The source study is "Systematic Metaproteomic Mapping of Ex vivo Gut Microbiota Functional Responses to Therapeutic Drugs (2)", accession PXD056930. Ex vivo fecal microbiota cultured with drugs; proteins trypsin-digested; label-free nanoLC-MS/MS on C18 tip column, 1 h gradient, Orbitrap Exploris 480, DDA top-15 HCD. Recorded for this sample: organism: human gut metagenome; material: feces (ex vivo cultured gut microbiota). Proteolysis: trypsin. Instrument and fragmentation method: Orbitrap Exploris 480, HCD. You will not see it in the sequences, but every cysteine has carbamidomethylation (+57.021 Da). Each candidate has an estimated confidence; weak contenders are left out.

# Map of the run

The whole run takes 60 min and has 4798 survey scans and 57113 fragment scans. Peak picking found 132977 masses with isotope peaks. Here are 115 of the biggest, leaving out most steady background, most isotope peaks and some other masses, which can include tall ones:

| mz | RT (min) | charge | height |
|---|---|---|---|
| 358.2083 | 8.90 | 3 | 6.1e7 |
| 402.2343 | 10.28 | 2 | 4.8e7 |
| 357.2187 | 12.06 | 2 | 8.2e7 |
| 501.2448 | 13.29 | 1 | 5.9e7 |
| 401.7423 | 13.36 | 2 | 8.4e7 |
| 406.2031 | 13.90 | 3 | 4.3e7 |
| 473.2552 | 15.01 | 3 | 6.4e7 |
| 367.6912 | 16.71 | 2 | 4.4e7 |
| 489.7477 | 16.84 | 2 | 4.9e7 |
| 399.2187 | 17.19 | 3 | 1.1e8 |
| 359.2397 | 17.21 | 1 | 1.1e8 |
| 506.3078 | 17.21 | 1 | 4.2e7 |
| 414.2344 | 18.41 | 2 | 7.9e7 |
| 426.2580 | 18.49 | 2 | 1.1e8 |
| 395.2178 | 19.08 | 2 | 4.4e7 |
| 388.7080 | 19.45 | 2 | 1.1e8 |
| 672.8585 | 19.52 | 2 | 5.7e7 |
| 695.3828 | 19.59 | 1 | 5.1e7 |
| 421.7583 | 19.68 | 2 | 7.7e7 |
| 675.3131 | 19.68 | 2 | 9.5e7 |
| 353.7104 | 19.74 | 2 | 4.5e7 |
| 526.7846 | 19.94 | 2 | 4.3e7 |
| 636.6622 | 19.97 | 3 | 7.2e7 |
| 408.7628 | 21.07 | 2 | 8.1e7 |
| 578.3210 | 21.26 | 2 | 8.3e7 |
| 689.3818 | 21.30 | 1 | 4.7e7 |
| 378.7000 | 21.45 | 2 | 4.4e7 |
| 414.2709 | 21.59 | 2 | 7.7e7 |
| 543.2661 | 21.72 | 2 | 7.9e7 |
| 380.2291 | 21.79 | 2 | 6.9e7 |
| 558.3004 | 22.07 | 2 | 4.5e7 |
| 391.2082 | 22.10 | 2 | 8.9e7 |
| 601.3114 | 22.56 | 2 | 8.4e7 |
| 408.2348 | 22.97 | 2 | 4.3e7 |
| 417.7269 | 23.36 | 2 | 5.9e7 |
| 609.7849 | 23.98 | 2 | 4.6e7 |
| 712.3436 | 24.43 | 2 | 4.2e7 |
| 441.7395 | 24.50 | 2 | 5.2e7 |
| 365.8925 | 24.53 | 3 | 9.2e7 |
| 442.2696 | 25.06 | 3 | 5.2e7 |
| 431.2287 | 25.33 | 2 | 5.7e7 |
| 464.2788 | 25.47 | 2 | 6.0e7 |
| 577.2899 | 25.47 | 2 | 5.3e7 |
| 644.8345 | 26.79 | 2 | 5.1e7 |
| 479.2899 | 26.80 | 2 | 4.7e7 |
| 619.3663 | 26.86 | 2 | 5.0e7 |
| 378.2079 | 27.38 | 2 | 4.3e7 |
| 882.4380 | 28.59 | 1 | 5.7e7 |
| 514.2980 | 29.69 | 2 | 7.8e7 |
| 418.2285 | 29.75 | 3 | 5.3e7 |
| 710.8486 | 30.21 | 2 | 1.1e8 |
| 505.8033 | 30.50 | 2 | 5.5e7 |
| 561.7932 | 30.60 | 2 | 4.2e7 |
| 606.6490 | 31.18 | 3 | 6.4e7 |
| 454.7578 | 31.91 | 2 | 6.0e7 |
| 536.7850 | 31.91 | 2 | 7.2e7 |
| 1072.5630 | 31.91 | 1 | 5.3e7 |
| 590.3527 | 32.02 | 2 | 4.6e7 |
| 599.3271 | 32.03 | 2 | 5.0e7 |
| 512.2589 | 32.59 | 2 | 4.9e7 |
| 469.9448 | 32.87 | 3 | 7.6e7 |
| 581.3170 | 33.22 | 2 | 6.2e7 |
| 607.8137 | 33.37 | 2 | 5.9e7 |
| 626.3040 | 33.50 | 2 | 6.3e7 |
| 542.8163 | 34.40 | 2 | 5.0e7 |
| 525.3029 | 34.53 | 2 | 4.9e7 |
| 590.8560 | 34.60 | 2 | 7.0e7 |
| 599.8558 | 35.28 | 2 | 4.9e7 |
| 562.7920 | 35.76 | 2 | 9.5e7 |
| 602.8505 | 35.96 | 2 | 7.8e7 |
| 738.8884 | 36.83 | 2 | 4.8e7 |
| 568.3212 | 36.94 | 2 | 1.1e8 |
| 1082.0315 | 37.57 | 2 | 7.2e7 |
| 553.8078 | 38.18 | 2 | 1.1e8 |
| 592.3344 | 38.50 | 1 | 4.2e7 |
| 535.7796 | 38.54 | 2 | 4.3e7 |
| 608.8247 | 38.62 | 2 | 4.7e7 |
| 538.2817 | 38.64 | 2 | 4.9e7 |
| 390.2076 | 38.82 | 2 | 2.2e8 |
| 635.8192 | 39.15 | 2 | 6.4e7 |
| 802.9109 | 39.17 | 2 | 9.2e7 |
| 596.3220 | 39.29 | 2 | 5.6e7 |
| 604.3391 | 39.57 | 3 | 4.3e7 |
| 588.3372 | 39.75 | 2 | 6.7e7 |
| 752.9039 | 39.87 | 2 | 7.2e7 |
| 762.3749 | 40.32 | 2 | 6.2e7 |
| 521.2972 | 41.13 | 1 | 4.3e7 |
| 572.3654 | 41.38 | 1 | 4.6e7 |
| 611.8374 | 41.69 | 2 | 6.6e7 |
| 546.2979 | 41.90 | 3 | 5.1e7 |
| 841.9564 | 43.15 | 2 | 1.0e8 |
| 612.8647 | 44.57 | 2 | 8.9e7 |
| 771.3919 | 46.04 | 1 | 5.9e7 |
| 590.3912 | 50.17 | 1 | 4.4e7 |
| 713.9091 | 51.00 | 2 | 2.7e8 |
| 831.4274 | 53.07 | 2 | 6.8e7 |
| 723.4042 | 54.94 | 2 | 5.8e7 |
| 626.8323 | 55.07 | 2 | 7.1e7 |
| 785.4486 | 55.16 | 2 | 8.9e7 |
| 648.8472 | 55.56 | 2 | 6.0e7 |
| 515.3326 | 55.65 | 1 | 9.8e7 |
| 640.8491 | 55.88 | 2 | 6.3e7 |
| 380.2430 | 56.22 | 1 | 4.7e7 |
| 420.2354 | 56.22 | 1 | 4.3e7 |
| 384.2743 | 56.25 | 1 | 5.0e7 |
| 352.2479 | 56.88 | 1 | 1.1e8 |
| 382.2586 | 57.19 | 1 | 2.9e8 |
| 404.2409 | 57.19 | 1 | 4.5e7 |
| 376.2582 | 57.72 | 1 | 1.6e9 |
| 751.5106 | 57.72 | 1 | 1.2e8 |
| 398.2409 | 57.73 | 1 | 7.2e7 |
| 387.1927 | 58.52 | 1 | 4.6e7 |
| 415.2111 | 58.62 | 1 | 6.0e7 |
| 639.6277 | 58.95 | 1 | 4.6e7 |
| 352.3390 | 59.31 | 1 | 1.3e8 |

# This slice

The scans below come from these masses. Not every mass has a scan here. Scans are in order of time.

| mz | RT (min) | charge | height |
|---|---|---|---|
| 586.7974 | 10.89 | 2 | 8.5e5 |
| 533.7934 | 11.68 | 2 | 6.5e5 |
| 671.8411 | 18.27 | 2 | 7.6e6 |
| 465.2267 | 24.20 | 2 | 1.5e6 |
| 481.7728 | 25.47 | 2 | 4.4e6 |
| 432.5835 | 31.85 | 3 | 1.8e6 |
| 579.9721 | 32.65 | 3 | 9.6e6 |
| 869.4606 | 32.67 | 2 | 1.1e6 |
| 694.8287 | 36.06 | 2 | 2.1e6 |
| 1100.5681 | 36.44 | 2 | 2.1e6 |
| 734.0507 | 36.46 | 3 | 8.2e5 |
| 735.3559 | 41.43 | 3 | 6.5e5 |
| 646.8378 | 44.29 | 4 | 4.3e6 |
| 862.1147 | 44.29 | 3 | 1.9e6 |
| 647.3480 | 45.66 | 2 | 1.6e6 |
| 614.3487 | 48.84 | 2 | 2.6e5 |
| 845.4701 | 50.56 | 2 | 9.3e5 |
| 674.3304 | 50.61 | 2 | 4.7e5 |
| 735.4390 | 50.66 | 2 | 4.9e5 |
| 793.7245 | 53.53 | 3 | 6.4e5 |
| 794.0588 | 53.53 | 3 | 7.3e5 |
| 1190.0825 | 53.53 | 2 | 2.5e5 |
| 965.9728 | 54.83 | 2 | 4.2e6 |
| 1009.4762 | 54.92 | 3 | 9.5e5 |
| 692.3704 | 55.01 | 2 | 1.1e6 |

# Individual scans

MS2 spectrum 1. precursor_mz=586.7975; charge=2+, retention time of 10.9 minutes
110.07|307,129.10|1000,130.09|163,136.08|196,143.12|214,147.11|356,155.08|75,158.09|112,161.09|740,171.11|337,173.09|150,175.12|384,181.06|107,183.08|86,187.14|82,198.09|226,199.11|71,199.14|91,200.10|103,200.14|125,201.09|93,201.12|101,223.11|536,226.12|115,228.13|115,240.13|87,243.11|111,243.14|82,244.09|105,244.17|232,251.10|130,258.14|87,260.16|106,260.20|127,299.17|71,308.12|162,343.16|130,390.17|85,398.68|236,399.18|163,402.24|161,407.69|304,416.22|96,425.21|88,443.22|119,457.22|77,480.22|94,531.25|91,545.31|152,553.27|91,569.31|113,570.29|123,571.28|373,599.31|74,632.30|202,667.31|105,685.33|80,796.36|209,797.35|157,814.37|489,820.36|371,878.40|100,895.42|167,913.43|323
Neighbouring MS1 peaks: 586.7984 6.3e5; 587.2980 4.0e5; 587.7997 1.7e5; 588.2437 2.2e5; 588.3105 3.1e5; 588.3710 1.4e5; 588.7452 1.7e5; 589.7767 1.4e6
Possible sequences:
- EANKQNEVVAA (high)
Peak annotations:
y2	161.09
b7	814.37
b5	571.28
b8	913.43
b7++	407.69
b7-H2O++	398.68
b7-H2O	796.36
b8-H2O	895.42
b7-NH3++	399.18
a2	173.09
b4	443.22
y3	260.16
b6-H2O	667.31
b2	201.09
b5-H2O	553.27
b4-H2O	425.21
b2-H2O	183.08
b6	685.33
b8++	457.22

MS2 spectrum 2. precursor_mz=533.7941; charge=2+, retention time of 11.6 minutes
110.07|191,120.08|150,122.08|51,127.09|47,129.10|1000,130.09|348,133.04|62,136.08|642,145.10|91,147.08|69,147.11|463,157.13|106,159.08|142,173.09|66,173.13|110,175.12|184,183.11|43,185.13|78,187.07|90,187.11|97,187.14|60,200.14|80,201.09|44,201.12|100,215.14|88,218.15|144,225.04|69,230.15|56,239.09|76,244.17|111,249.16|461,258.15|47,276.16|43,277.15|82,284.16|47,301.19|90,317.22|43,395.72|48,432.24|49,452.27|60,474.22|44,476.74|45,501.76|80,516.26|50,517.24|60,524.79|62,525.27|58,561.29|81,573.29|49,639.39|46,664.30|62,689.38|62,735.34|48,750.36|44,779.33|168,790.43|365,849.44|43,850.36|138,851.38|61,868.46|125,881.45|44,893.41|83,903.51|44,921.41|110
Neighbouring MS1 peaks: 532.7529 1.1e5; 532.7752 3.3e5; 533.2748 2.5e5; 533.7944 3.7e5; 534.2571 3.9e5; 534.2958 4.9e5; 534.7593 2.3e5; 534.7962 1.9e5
Possible sequences:
- YITKEDVAK (high)
Peak annotations:
y1-H2O	129.10
immonium Y	136.08
y1	147.11
a2	249.16
y7	790.43
y1-NH3	130.09
y2	218.15
y2-NH3	201.12
internal-IT	215.14
b2	277.15
y5	561.29
y2-H2O	200.14
y6	689.38
prec-H2O++	524.79
y8++	452.27
internal-IT-CO	187.14
prec-NH3++	525.27
internal-TK	230.15
y4	432.24
y7++	395.72
internal-KE	258.15
b6	750.36
y8	903.51
internal-TKED	474.22
b7	849.44
y3	317.22

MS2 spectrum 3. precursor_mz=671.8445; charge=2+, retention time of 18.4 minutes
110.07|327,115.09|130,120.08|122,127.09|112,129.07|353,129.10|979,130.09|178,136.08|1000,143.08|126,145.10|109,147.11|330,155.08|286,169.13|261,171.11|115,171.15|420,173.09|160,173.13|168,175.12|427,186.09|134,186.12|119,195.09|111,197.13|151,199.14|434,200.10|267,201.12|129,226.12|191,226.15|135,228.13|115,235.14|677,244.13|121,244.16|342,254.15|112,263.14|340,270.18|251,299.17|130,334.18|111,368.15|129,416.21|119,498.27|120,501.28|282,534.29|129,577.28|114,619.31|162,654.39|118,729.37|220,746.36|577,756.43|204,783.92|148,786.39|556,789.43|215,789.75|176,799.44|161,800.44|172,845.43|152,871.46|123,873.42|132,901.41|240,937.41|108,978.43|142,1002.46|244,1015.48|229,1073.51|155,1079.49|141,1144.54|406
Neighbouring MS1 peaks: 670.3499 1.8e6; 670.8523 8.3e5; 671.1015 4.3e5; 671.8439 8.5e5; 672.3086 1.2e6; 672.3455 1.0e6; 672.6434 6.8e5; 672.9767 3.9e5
Possible sequences:
- VVAATDGPMPQTR (high)
Peak annotations:
y7	786.39
b2	199.14
y1	175.12
a2	171.15
y11	1144.54
y4	501.28
b3	270.18
y9	1002.46
y8	901.41
y6	729.37
internal-AAT-H2O	226.12
y10	1073.51
internal-AAT	244.13

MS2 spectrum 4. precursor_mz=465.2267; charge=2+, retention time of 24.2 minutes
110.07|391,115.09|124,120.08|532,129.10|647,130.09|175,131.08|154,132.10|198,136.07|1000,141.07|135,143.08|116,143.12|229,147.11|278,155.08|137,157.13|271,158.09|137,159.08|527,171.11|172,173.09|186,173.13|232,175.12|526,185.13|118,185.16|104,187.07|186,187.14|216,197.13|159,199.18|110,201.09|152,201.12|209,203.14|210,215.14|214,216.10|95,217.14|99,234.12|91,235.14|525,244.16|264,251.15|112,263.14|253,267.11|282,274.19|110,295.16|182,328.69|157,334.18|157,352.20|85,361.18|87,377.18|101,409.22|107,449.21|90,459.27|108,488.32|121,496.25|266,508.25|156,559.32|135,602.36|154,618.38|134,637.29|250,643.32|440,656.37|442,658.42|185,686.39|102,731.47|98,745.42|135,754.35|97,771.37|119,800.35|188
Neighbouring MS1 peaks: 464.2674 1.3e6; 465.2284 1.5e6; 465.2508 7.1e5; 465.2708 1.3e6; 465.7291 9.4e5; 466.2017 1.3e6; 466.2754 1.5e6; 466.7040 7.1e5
Possible sequences:
- ASQFSFSR (high)
Peak annotations:
immonium F	120.08
b2	159.08
y1	175.12
y5	643.32
y4	496.25
a2	131.08
y1-NH3	158.09
b2-H2O	141.07
y6	771.37
y3	409.22
y6-H2O++	377.18
y6-NH3	754.35

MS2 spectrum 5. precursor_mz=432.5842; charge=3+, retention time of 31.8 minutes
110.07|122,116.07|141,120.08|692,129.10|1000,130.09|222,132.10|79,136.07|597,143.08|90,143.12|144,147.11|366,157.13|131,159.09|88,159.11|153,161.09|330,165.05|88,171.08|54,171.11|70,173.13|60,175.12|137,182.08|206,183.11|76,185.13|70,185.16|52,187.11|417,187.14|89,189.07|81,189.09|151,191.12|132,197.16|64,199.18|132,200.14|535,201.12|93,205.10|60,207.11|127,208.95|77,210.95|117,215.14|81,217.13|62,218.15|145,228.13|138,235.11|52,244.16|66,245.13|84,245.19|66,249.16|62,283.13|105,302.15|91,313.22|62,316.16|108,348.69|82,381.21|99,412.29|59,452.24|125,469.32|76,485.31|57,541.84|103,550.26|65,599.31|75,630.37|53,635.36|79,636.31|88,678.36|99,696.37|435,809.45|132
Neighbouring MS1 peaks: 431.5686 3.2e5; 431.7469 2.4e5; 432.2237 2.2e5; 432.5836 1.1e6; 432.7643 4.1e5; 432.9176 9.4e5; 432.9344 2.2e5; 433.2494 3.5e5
Possible sequences:
- TSVAKLPFAYAK (high)
Peak annotations:
y1-H2O	129.10
immonium F	120.08
immonium Y	136.07
y2-H2O	200.14
y6	696.37
y1	147.11
a2	161.09
y1-NH3	130.09
b2	189.09
y2	218.15
y7	809.45
y4	452.24
internal-PFA	316.16
y3	381.21
y2-NH3	201.12
y6++	348.69
y5	599.31
internal-PFAYA	550.26
internal-AKL	313.22
internal-VAKL	412.29
b2-H2O	171.08

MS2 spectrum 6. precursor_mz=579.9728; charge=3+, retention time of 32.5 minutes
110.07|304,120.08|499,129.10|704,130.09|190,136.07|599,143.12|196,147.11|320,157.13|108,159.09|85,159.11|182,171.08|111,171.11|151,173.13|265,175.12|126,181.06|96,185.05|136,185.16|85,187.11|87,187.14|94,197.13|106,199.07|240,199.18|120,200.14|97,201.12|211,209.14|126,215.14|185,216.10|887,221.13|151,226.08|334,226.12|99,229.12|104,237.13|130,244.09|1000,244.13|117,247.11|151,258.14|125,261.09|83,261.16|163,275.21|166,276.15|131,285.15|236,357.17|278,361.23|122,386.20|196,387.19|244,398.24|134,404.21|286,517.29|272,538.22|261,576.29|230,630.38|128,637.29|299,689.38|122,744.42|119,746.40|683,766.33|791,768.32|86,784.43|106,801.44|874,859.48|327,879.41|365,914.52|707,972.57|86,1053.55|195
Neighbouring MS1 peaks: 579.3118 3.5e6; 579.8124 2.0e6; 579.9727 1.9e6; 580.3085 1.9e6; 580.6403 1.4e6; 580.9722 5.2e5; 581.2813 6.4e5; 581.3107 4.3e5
Possible sequences:
- HVGDEVEILGLGEDKK (high)
Peak annotations:
b7	766.33
y1-H2O	129.10
y7	746.40
b8	879.41
y8	859.48
y1	147.11
immonium H	110.07
b6	637.29
internal-GLGE	357.17
b5	538.22
y5	576.29
y1-NH3	130.09
y2	275.21
b2	237.13
a2	209.14
y6	689.38
y3-NH3++	187.11
y9	972.57

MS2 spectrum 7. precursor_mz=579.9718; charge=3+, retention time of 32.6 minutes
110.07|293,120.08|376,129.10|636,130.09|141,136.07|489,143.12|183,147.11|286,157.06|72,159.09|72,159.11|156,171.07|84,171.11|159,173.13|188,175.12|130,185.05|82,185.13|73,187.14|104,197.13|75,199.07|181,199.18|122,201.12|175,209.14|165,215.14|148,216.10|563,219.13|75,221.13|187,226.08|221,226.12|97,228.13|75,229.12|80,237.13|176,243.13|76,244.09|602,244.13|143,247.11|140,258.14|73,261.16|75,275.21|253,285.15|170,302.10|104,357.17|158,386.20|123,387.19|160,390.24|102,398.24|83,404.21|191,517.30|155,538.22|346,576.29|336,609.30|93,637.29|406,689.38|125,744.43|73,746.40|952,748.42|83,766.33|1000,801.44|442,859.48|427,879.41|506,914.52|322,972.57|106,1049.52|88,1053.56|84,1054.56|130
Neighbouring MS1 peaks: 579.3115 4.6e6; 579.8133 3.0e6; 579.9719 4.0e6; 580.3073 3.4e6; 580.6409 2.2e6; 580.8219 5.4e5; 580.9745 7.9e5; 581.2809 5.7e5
Same precursor as scan 6 and at about the same time. Shared peaks include scan 6's b8, y1, y2, y5, y6, y7, y8 and y9.
Possible sequences:
- HVGDEVEILGLGEDKK (high)
Peak annotations:
b7	766.33
y7	746.40
y1-H2O	129.10
b8	879.41
y8	859.48
b6	637.29
b5	538.22
y5	576.29
immonium H	110.07
y1	147.11
y2	275.21
internal-LG-CO	143.12
b2	237.13
internal-EV-CO	201.12
a2	209.14
internal-LG	171.11
internal-GLGE	357.17
internal-EI-CO	215.14
internal-DK	244.13
y1-NH3	130.09
y6	689.38
y9	972.57
internal-GDE	302.10
a6	609.30
b10	1049.52
internal-EV	229.12
internal-EI	243.13
internal-GLG	228.13

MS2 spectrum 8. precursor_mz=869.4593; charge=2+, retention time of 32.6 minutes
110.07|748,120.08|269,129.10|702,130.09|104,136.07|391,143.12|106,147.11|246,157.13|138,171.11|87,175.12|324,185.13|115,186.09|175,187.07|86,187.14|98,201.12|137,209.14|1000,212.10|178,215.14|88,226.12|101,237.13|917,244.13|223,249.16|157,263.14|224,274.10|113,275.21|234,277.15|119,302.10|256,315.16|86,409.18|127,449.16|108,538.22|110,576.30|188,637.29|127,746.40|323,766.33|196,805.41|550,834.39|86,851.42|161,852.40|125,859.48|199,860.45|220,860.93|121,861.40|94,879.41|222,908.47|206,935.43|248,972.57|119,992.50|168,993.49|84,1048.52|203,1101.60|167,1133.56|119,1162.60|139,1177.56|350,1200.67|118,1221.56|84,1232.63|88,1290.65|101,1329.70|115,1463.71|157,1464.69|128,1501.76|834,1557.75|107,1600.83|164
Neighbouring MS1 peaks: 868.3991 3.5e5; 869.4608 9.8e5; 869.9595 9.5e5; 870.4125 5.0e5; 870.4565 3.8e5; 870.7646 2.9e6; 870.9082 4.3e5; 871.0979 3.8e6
Same neutral mass as scan 6, at another charge and at about the same time. Shared peaks include that scan's b7, b8, y1, y2, y5, y7, y8 and y9.
Possible sequences:
- HVGDEVEILGLGEDKK (high)
Peak annotations:
a2	209.14
b2	237.13
y14	1501.76
immonium H	110.07
y1-H2O	129.10
y7	746.40
internal-GDE	302.10
y1	147.11
y2	275.21
internal-DK	244.13
b8	879.41
prec-H2O++	860.45
y8	859.48
b7	766.33
y5	576.30
b9	992.50
y10	1101.60
y15	1600.83
a8	851.42
b14	1463.71
b11	1162.60
b4	409.18
b6	637.29
prec-NH3++	860.93
y9	972.57
y11	1200.67
y12	1329.70
b5	538.22
internal-LG-CO	143.12
y1-NH3	130.09
b8-H2O	861.40
internal-LG	171.11
internal-GE	187.07

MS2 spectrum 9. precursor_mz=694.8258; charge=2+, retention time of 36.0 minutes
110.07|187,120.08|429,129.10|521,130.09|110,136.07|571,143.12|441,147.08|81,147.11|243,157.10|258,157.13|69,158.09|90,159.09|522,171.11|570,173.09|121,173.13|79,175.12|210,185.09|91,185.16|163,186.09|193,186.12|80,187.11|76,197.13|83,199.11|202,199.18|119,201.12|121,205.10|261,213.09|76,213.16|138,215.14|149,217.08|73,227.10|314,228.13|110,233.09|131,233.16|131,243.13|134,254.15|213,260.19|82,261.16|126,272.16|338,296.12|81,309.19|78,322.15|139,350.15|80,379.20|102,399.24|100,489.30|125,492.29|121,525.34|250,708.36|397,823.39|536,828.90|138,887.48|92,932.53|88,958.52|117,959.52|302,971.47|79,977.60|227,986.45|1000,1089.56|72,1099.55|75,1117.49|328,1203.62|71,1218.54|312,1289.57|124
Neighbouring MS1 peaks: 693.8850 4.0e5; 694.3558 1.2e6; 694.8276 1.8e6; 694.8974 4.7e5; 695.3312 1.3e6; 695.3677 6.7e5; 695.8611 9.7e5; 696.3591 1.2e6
Possible sequences:
- VATMYDSELGFR (high)
Peak annotations:
y8	986.45
immonium Y	136.07
b2	171.11
y7	823.39
a2	143.12
immonium F	120.08
y6	708.36
b3	272.16
y9	1117.49
y10	1218.54
internal-TM-CO	205.10
b3-H2O	254.15
y1	175.12
internal-EL-CO	215.14
internal-EL	243.13
internal-TM	233.09
y11	1289.57
internal-AT	173.09
y4	492.29
y3	379.20
y1-NH3	158.09
internal-SE	217.08

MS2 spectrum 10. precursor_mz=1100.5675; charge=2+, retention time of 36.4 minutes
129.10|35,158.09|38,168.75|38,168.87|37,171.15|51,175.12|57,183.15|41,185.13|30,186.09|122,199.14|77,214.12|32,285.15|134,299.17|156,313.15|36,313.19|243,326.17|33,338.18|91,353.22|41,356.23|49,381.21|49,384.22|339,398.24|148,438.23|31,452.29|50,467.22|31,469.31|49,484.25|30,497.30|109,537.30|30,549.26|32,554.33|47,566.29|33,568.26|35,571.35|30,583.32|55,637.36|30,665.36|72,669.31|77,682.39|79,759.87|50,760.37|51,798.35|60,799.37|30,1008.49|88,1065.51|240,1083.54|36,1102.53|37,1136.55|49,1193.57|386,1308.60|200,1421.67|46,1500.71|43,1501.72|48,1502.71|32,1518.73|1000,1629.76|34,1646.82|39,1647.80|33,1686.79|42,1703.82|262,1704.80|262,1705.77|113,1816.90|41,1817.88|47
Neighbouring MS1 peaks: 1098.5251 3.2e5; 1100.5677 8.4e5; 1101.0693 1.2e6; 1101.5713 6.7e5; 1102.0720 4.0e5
Possible sequences:
- VVNALGQPIDGAGPIETTEYR (high)
Peak annotations:
y14	1518.73
y11	1193.57
b4	384.22
y16	1703.82
b3	313.19
y9	1065.51
y12	1308.60
internal-NAL	299.17
internal-VNAL	398.24
internal-VNA	285.15
internal-NA	186.09
b5	497.30
y2	338.18
y8	1008.49
b7	682.39
b2	199.14
y5	669.31
b7-NH3	665.36
y6	798.35
y1	175.12
a2	171.15
y14++ 13C	760.37
y14++	759.87
a5	469.31
y10	1136.55
a4	356.23
y14-H2O 13C	1501.72
b6	554.33
y13	1421.67
y14-H2O	1500.71
y16-NH3	1686.79
y17	1816.90
y1-NH3	158.09
y15-NH3	1629.76
internal-PID	326.17
internal-VN	214.12
y3	467.22
internal-AL	185.13
b6-NH3	537.30

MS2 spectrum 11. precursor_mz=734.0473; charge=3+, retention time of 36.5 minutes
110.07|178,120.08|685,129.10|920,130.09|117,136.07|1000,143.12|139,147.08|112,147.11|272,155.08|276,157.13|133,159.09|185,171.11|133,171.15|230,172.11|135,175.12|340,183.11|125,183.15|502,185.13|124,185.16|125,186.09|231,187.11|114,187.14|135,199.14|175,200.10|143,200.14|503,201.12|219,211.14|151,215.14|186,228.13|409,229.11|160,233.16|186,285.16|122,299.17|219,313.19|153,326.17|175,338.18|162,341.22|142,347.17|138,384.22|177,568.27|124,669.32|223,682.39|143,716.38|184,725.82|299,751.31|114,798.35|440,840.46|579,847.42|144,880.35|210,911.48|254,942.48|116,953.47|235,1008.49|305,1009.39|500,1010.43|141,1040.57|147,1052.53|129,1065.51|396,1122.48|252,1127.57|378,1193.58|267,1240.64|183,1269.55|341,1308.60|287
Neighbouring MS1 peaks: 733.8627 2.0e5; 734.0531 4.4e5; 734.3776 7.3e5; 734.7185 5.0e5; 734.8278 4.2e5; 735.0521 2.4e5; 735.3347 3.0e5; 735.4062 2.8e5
Same neutral mass as scan 10, at another charge and at about the same time. The peaks in common include that scan's y1, y2, y5, y6, y8, y9, y11 and y12.
Possible sequences:
- VVNALGQPIDGAGPIETTEYR (high)
Peak annotations:
immonium Y	136.07
y6	798.35
y9	1065.51
y1	175.12
y8	1008.49
y12	1308.60
y11	1193.58
internal-GAG	186.09
a2	171.15
y5	669.32
internal-NAL	299.17
b4	384.22
b2	199.14
internal-PID	326.17
y2	338.18
b3	313.19
b7	682.39
y4	568.27
internal-VNA	285.16

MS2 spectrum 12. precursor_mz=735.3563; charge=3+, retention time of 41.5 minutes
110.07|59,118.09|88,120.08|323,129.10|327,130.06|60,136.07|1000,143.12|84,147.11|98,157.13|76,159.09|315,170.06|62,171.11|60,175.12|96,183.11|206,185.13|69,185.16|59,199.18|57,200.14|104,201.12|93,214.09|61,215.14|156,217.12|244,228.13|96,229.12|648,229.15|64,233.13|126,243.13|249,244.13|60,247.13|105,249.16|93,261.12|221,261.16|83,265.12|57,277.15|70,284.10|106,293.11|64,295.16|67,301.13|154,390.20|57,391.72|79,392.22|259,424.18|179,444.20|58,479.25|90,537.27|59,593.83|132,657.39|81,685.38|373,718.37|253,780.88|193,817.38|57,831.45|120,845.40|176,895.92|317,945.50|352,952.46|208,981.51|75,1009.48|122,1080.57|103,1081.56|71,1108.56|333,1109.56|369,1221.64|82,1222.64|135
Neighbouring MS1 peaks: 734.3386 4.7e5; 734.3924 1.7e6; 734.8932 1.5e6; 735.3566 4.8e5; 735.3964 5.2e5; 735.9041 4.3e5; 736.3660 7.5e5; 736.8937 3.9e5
Possible sequences:
- WNITEGSDDERIDAAIAATR (fairly high)
Peak annotations:
y17++	895.92
immonium W	159.09
y18++	952.46
y15++	780.88
y16++	845.40
b2	301.13
y11++	593.83
y19++	1009.48
b2-NH3	284.10
y1	175.12

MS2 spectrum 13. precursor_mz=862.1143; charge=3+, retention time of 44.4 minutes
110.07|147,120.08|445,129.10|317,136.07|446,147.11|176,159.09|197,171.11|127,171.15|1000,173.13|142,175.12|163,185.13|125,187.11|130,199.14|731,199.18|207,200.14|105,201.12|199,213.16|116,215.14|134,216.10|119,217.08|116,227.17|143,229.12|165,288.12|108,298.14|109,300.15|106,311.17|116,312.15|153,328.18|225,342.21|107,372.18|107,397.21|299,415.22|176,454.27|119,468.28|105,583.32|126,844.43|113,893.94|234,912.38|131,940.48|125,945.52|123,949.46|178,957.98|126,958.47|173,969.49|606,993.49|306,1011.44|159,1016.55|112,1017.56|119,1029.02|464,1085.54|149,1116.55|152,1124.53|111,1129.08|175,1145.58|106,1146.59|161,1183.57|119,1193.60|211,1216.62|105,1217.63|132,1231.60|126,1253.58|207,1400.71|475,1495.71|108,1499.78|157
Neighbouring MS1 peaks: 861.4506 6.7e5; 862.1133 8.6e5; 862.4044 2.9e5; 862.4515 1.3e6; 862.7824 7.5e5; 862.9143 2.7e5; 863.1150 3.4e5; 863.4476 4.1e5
Possible sequences:
- VVESIAAQSEAVGDQFEKIEHVAK (high)
Peak annotations:
a2	171.15
b2	199.14
y12	1400.71
y19++	1029.02
immonium F	120.08
y1-H2O	129.10
y18++	993.49
b4-H2O	397.21
y16++	893.94
b3	328.18
y22++	1193.60
y2-NH3	201.12
y17-NH3++	949.46
y1	147.11
b4	415.22
y21++	1129.08
y17++ 13C	958.47
internal-VE	229.12
y13	1499.78
b11	1085.54
immonium H	110.07
internal-AV	171.11
y5	583.32
y17++	957.98
internal-IA	185.13
internal-QS	216.10
y4	454.27
internal-ES	217.08
internal-SEA	288.12
internal-EAV	300.15

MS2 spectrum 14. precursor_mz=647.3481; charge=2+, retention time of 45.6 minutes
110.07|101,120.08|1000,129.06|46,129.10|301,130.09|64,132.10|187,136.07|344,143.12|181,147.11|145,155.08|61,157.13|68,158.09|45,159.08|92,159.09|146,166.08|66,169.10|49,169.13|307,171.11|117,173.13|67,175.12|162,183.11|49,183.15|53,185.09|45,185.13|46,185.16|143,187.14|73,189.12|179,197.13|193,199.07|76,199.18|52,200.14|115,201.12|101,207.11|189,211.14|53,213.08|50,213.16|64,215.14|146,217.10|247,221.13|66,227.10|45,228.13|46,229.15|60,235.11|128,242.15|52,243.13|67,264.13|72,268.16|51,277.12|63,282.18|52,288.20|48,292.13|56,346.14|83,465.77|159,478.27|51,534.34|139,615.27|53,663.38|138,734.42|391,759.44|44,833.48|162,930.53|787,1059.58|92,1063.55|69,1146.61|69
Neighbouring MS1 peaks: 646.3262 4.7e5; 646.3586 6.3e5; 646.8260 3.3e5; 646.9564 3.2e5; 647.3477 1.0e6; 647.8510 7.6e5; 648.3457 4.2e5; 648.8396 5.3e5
Possible sequences: not identified

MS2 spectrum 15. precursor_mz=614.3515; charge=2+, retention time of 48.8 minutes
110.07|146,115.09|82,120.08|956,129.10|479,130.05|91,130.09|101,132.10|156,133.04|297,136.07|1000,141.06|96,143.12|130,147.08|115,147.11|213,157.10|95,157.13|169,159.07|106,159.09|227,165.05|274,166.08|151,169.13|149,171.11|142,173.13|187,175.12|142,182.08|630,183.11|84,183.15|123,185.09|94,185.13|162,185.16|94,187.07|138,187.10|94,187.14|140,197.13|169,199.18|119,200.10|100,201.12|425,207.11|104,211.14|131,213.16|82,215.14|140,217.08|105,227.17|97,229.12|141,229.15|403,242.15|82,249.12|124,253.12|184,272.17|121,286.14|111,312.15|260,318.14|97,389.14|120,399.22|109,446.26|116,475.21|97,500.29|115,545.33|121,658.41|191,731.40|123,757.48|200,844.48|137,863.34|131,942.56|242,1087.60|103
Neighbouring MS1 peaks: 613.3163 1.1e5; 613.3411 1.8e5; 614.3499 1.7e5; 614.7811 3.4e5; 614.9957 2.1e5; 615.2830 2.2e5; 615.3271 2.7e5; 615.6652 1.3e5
Possible sequences:
- GDLGQVLVDAIK (fairly high)
Peak annotations:
y1-H2O	129.10
y9	942.56
y1	147.11
y7	757.48
y6	658.41
y5	545.33
y4	446.26
b3	286.14
y1-NH3	130.09

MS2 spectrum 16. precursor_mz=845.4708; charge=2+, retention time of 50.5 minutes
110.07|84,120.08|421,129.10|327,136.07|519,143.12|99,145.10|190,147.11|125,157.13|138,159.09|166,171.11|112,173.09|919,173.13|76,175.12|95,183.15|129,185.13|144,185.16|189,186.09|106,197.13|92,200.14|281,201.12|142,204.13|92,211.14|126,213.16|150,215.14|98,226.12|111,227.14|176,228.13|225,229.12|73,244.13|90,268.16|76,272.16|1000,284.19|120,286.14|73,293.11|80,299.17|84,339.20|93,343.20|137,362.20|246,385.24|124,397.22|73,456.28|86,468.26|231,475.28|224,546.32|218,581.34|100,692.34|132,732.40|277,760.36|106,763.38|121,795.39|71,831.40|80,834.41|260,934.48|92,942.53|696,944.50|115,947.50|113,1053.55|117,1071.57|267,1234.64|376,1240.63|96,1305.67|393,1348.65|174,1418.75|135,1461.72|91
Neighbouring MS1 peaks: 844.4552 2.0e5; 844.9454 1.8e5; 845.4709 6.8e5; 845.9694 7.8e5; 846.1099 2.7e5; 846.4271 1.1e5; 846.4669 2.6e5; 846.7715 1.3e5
Possible sequences:
- TAVIAYEPIWAIGTGK (fairly high)
Peak annotations:
b3	272.16
b2	173.09
y9	942.53
immonium Y	136.07
y12	1305.67
y11	1234.64
y1-H2O	129.10
y7	732.40
y10	1071.57
y4	362.20
internal-PIWA	468.26
y5	475.28
y6	546.32
a2	145.10
internal-VI-CO	185.16
immonium W	159.09
internal-VI	213.16
y13	1418.75
internal-PI-CO	183.15
internal-PI	211.14
y1	147.11
b4	385.24
internal-AVI	284.19
y10-H2O	1053.55
internal-AV	171.11
internal-PIWAI	581.34
internal-AV-CO	143.12
y2	204.13
b5	456.28
internal-YE	293.11
internal-PIW	397.22
Probably co-isolated: LADIGRVEESLGYNAIAAGFQGQR/3 at m/z 845.77, with y1 175.12, b2 185.13, y6 692.34, y7 763.38, y8 834.41, y9 947.50, b12 1240.63

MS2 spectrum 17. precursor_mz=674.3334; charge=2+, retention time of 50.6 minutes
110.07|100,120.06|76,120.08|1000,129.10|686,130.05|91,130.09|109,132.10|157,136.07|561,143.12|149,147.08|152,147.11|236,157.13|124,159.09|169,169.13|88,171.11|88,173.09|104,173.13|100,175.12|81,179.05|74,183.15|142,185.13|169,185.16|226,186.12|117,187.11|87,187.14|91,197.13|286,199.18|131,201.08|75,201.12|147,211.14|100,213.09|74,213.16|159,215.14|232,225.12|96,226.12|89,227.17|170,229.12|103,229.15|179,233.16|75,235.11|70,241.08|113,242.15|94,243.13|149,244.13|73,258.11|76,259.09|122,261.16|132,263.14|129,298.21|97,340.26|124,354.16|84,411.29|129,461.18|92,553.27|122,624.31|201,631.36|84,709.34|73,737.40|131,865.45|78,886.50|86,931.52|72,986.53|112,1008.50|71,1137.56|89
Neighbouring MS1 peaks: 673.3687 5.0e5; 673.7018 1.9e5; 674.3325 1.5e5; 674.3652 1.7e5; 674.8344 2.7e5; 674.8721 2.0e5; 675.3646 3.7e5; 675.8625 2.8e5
Possible sequences:
- (-17.03)-QIEEQLACFVK (high)
Peak annotations:
immonium F	120.08
y1-H2O	129.10
a2	197.13
y1	147.11
y5	624.31
y2-NH3	229.15
y6	737.40
y4	553.27
y1-NH3	130.09
b2	225.12
b3	354.16
y7	865.45

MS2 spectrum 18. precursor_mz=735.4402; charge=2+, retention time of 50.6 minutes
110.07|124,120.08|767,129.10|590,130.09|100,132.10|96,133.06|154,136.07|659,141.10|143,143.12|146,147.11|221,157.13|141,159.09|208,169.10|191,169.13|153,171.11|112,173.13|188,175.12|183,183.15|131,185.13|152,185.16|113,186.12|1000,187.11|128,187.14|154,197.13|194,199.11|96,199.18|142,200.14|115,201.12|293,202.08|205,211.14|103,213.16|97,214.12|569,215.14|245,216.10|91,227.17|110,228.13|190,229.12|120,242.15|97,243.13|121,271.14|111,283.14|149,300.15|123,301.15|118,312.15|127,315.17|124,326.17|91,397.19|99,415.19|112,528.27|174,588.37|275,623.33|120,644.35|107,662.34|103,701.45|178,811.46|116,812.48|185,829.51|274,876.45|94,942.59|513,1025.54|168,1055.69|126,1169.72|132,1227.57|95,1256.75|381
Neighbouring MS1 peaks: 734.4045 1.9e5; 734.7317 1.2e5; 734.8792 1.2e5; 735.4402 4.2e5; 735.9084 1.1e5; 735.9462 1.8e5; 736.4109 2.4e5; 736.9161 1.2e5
Possible sequences:
- NVSNIIQLGGTILK (high)
Peak annotations:
a2	186.12
y1-H2O	129.10
b2	214.12
y9	942.59
y12	1256.75
y6	588.37
y8	829.51
y1	147.11
internal-LGG	228.13
y8-NH3	812.48
y7	701.45
b5	528.27
b3-H2O	283.14
y11	1169.72
y10	1055.69
internal-SNI	315.17
b3	301.15
b4	415.19
y1-NH3	130.09
b4-H2O	397.19
internal-GGT	216.10

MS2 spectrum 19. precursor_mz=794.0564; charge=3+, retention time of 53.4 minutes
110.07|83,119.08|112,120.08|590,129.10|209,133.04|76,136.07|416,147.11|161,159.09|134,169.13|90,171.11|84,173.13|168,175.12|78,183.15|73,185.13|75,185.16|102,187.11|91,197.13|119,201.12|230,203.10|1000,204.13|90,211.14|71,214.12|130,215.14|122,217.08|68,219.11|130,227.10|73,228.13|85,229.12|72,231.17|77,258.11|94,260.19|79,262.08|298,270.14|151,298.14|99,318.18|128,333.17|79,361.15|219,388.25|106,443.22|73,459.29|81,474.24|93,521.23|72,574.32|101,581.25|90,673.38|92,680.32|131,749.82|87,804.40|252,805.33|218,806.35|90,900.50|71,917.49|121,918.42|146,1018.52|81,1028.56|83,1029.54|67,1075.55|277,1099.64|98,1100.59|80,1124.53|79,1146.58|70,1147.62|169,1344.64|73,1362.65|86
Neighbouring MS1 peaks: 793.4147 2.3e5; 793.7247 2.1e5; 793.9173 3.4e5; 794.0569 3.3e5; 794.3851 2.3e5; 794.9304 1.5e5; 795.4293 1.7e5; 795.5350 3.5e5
Possible sequences:
- TCVITDDIVDTAGTLCNAAGALK with an M+1 precursor (high)
Peak annotations:
b2	262.08
y11	1075.55
y8	804.40
b3	361.15
b7	805.33
y1-H2O	129.10
y1	147.11
b8	918.42
y9	917.49
y4	388.25
b4	474.24
y14	1362.65
y5	459.29
y10	1018.52
y2	260.19
immonium C(cam)	133.04
y14-H2O	1344.64
y12	1146.58

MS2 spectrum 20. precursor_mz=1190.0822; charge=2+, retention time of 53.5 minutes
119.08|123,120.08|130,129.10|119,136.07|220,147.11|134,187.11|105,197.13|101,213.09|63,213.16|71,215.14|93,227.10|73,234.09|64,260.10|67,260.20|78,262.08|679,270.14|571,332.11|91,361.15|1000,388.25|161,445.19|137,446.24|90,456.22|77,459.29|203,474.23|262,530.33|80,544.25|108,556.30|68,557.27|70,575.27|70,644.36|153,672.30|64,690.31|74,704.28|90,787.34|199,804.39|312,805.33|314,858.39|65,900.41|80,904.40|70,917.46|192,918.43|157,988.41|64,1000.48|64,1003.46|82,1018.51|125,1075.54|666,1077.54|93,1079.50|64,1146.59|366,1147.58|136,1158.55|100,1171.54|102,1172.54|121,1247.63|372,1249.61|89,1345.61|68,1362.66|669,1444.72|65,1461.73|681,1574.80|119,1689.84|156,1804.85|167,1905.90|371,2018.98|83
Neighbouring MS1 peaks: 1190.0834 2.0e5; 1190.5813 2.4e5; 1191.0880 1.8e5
Possible sequences:
- TCVITDDIVDTAGTLCNAAGALK (high)
Peak annotations:
b3	361.15
y15	1461.73
b2	262.08
y14	1362.66
y11	1075.54
y13	1247.63
y19	1905.90
y12	1146.59
b7	805.33
y8	804.39
b4	474.23
y5	459.29
b7-H2O	787.34
y9	917.46
y18	1804.85
y4	388.25
b8	918.43
y17	1689.84
y7	644.36
internal-ITDD	445.19
y1	147.11
y10	1018.51
y1-H2O	129.10
y16	1574.80
internal-IT-H2O	197.13
internal-IT	215.14
internal-TDD	332.11
a4	446.24
y20	2018.98
y6	530.33
b8-H2O	900.41
y2	260.20
b4-H2O	456.22
b6	690.31
internal-VI	213.16
b5-H2O	557.27
b5	575.27
y14-NH3	1345.61
internal-CV	260.10
y15-NH3	1444.72
b6-H2O	672.30
a2	234.09

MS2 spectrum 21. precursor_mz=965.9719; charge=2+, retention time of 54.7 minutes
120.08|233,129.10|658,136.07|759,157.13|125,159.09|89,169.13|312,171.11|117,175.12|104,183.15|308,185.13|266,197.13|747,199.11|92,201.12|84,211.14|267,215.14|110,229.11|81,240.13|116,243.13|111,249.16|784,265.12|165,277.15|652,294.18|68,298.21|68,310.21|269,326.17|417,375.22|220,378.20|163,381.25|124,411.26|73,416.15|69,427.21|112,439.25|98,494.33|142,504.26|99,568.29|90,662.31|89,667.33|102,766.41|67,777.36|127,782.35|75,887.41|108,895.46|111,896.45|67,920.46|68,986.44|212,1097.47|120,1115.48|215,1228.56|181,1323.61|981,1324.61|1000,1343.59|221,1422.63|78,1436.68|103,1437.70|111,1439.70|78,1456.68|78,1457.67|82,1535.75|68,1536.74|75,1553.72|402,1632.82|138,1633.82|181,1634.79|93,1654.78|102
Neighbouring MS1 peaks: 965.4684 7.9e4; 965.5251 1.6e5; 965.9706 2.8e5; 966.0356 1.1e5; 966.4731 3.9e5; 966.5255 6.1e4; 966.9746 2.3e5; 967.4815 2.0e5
Possible sequences:
- LYTPLDIEGFDYEKDL (high)
Peak annotations:
a2	249.16
immonium Y	136.07
b2	277.15
internal-PLD	326.17
y13	1553.72
immonium F	120.08
y11	1343.59
y3	375.22
y9	1115.48
y8	986.44
y10	1228.56
b3	378.20
y13++	777.36
y9-H2O	1097.47
internal-TPLD	427.21
y5	667.33
y14	1654.78
y4	504.26
internal-PLDI	439.25
internal-PLDIE	568.29
y12 13C	1457.67
y2-H2O	229.11
y12	1456.68
y6	782.35

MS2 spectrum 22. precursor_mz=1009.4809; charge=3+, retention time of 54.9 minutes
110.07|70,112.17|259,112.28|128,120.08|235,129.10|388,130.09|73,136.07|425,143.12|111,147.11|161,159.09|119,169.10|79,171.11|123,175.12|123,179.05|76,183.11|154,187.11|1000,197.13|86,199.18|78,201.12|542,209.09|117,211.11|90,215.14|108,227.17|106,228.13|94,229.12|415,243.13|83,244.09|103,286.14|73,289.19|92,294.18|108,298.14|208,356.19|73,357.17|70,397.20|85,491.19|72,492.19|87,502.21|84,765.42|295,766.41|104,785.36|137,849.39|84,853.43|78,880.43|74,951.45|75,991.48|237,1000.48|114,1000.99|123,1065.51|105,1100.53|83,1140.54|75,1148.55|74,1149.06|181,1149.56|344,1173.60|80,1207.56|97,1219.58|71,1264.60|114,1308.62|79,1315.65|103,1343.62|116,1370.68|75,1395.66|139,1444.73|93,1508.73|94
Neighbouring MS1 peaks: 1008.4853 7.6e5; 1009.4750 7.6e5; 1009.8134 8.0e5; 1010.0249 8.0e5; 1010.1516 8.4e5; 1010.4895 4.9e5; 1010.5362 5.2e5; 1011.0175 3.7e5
Possible sequences:
- EVLGTDDPAEVQTYLSDWDKFNDVAAK (fairly high)
Peak annotations:
a2	201.12
immonium Y	136.07
b2	229.12
y1-H2O	129.10
y20++ 13C	1149.56
y17-H2O++	991.48
immonium F	120.08
internal-PAE	298.14
y20++	1149.06
y1	147.11
y12	1395.66
immonium W	159.09
y17++	1000.48
y13	1508.73
y3	289.19
b2-H2O	211.11
internal-PAEV	397.20
y19++	1100.53
y11	1308.62
y20-NH3++	1140.54
internal-DVA	286.14
y1-NH3	130.09
internal-EVQ	357.17

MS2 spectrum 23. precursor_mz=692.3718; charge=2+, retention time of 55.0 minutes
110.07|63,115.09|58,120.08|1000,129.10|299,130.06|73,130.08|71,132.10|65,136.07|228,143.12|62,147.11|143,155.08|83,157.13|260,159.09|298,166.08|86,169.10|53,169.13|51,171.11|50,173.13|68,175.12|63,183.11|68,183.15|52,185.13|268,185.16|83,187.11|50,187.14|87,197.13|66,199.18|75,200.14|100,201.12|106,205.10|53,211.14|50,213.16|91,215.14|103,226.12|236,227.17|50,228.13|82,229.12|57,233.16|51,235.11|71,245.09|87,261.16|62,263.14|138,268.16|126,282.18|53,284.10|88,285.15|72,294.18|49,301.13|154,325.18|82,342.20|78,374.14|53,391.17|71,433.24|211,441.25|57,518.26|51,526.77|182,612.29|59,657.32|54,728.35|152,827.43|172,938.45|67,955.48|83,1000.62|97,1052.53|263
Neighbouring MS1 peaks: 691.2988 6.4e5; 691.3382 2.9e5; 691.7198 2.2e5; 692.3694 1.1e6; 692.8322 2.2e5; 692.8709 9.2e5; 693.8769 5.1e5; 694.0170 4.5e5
Possible sequences:
- ALFPQVATDFFK (high)
Peak annotations:
immonium F	120.08
y1-H2O	129.10
b2	185.13
y9	1052.53
a2	157.13
y9++	526.77
y7	827.43
y6	728.35
y1	147.11
y8	955.48
internal-PQV	325.18
y1-NH3	130.08
y8-NH3	938.45
internal-PQVATD	612.29
y3	441.25
y5	657.32
y9-NH3++	518.26
y2	294.18

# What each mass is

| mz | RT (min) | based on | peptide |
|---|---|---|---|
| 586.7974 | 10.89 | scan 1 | EANKQNEVVAA |
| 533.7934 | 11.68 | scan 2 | YITKEDVAK |
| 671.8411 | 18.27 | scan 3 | VVAATDGPMPQTR |
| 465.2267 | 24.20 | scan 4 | ASQFSFSR |
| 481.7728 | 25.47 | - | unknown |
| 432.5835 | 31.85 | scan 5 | TSVAKLPFAYAK |
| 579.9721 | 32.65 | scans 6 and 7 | HVGDEVEILGLGEDKK |
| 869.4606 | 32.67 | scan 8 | HVGDEVEILGLGEDKK |
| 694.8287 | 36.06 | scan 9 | VATMYDSELGFR |
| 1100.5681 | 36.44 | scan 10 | VVNALGQPIDGAGPIETTEYR |
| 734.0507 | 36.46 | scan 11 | VVNALGQPIDGAGPIETTEYR |
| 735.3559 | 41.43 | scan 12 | WNITEGSDDERIDAAIAATR |
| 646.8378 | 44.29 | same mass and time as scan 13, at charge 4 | VVESIAAQSEAVGDQFEKIEHVAK |
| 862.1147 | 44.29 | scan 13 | VVESIAAQSEAVGDQFEKIEHVAK |
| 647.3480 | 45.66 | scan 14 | unknown |
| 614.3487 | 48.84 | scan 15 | GDLGQVLVDAIK |
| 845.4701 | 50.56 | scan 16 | TAVIAYEPIWAIGTGK |
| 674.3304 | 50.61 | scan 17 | (-17.03)-QIEEQLACFVK |
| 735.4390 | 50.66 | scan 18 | NVSNIIQLGGTILK |
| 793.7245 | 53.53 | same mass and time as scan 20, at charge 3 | TCVITDDIVDTAGTLCNAAGALK |
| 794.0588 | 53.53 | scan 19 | TCVITDDIVDTAGTLCNAAGALK with an M+1 precursor |
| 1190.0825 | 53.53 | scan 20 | TCVITDDIVDTAGTLCNAAGALK |
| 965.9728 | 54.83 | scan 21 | LYTPLDIEGFDYEKDL |
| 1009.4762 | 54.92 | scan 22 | EVLGTDDPAEVQTYLSDWDKFNDVAAK |
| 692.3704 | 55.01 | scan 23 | ALFPQVATDFFK |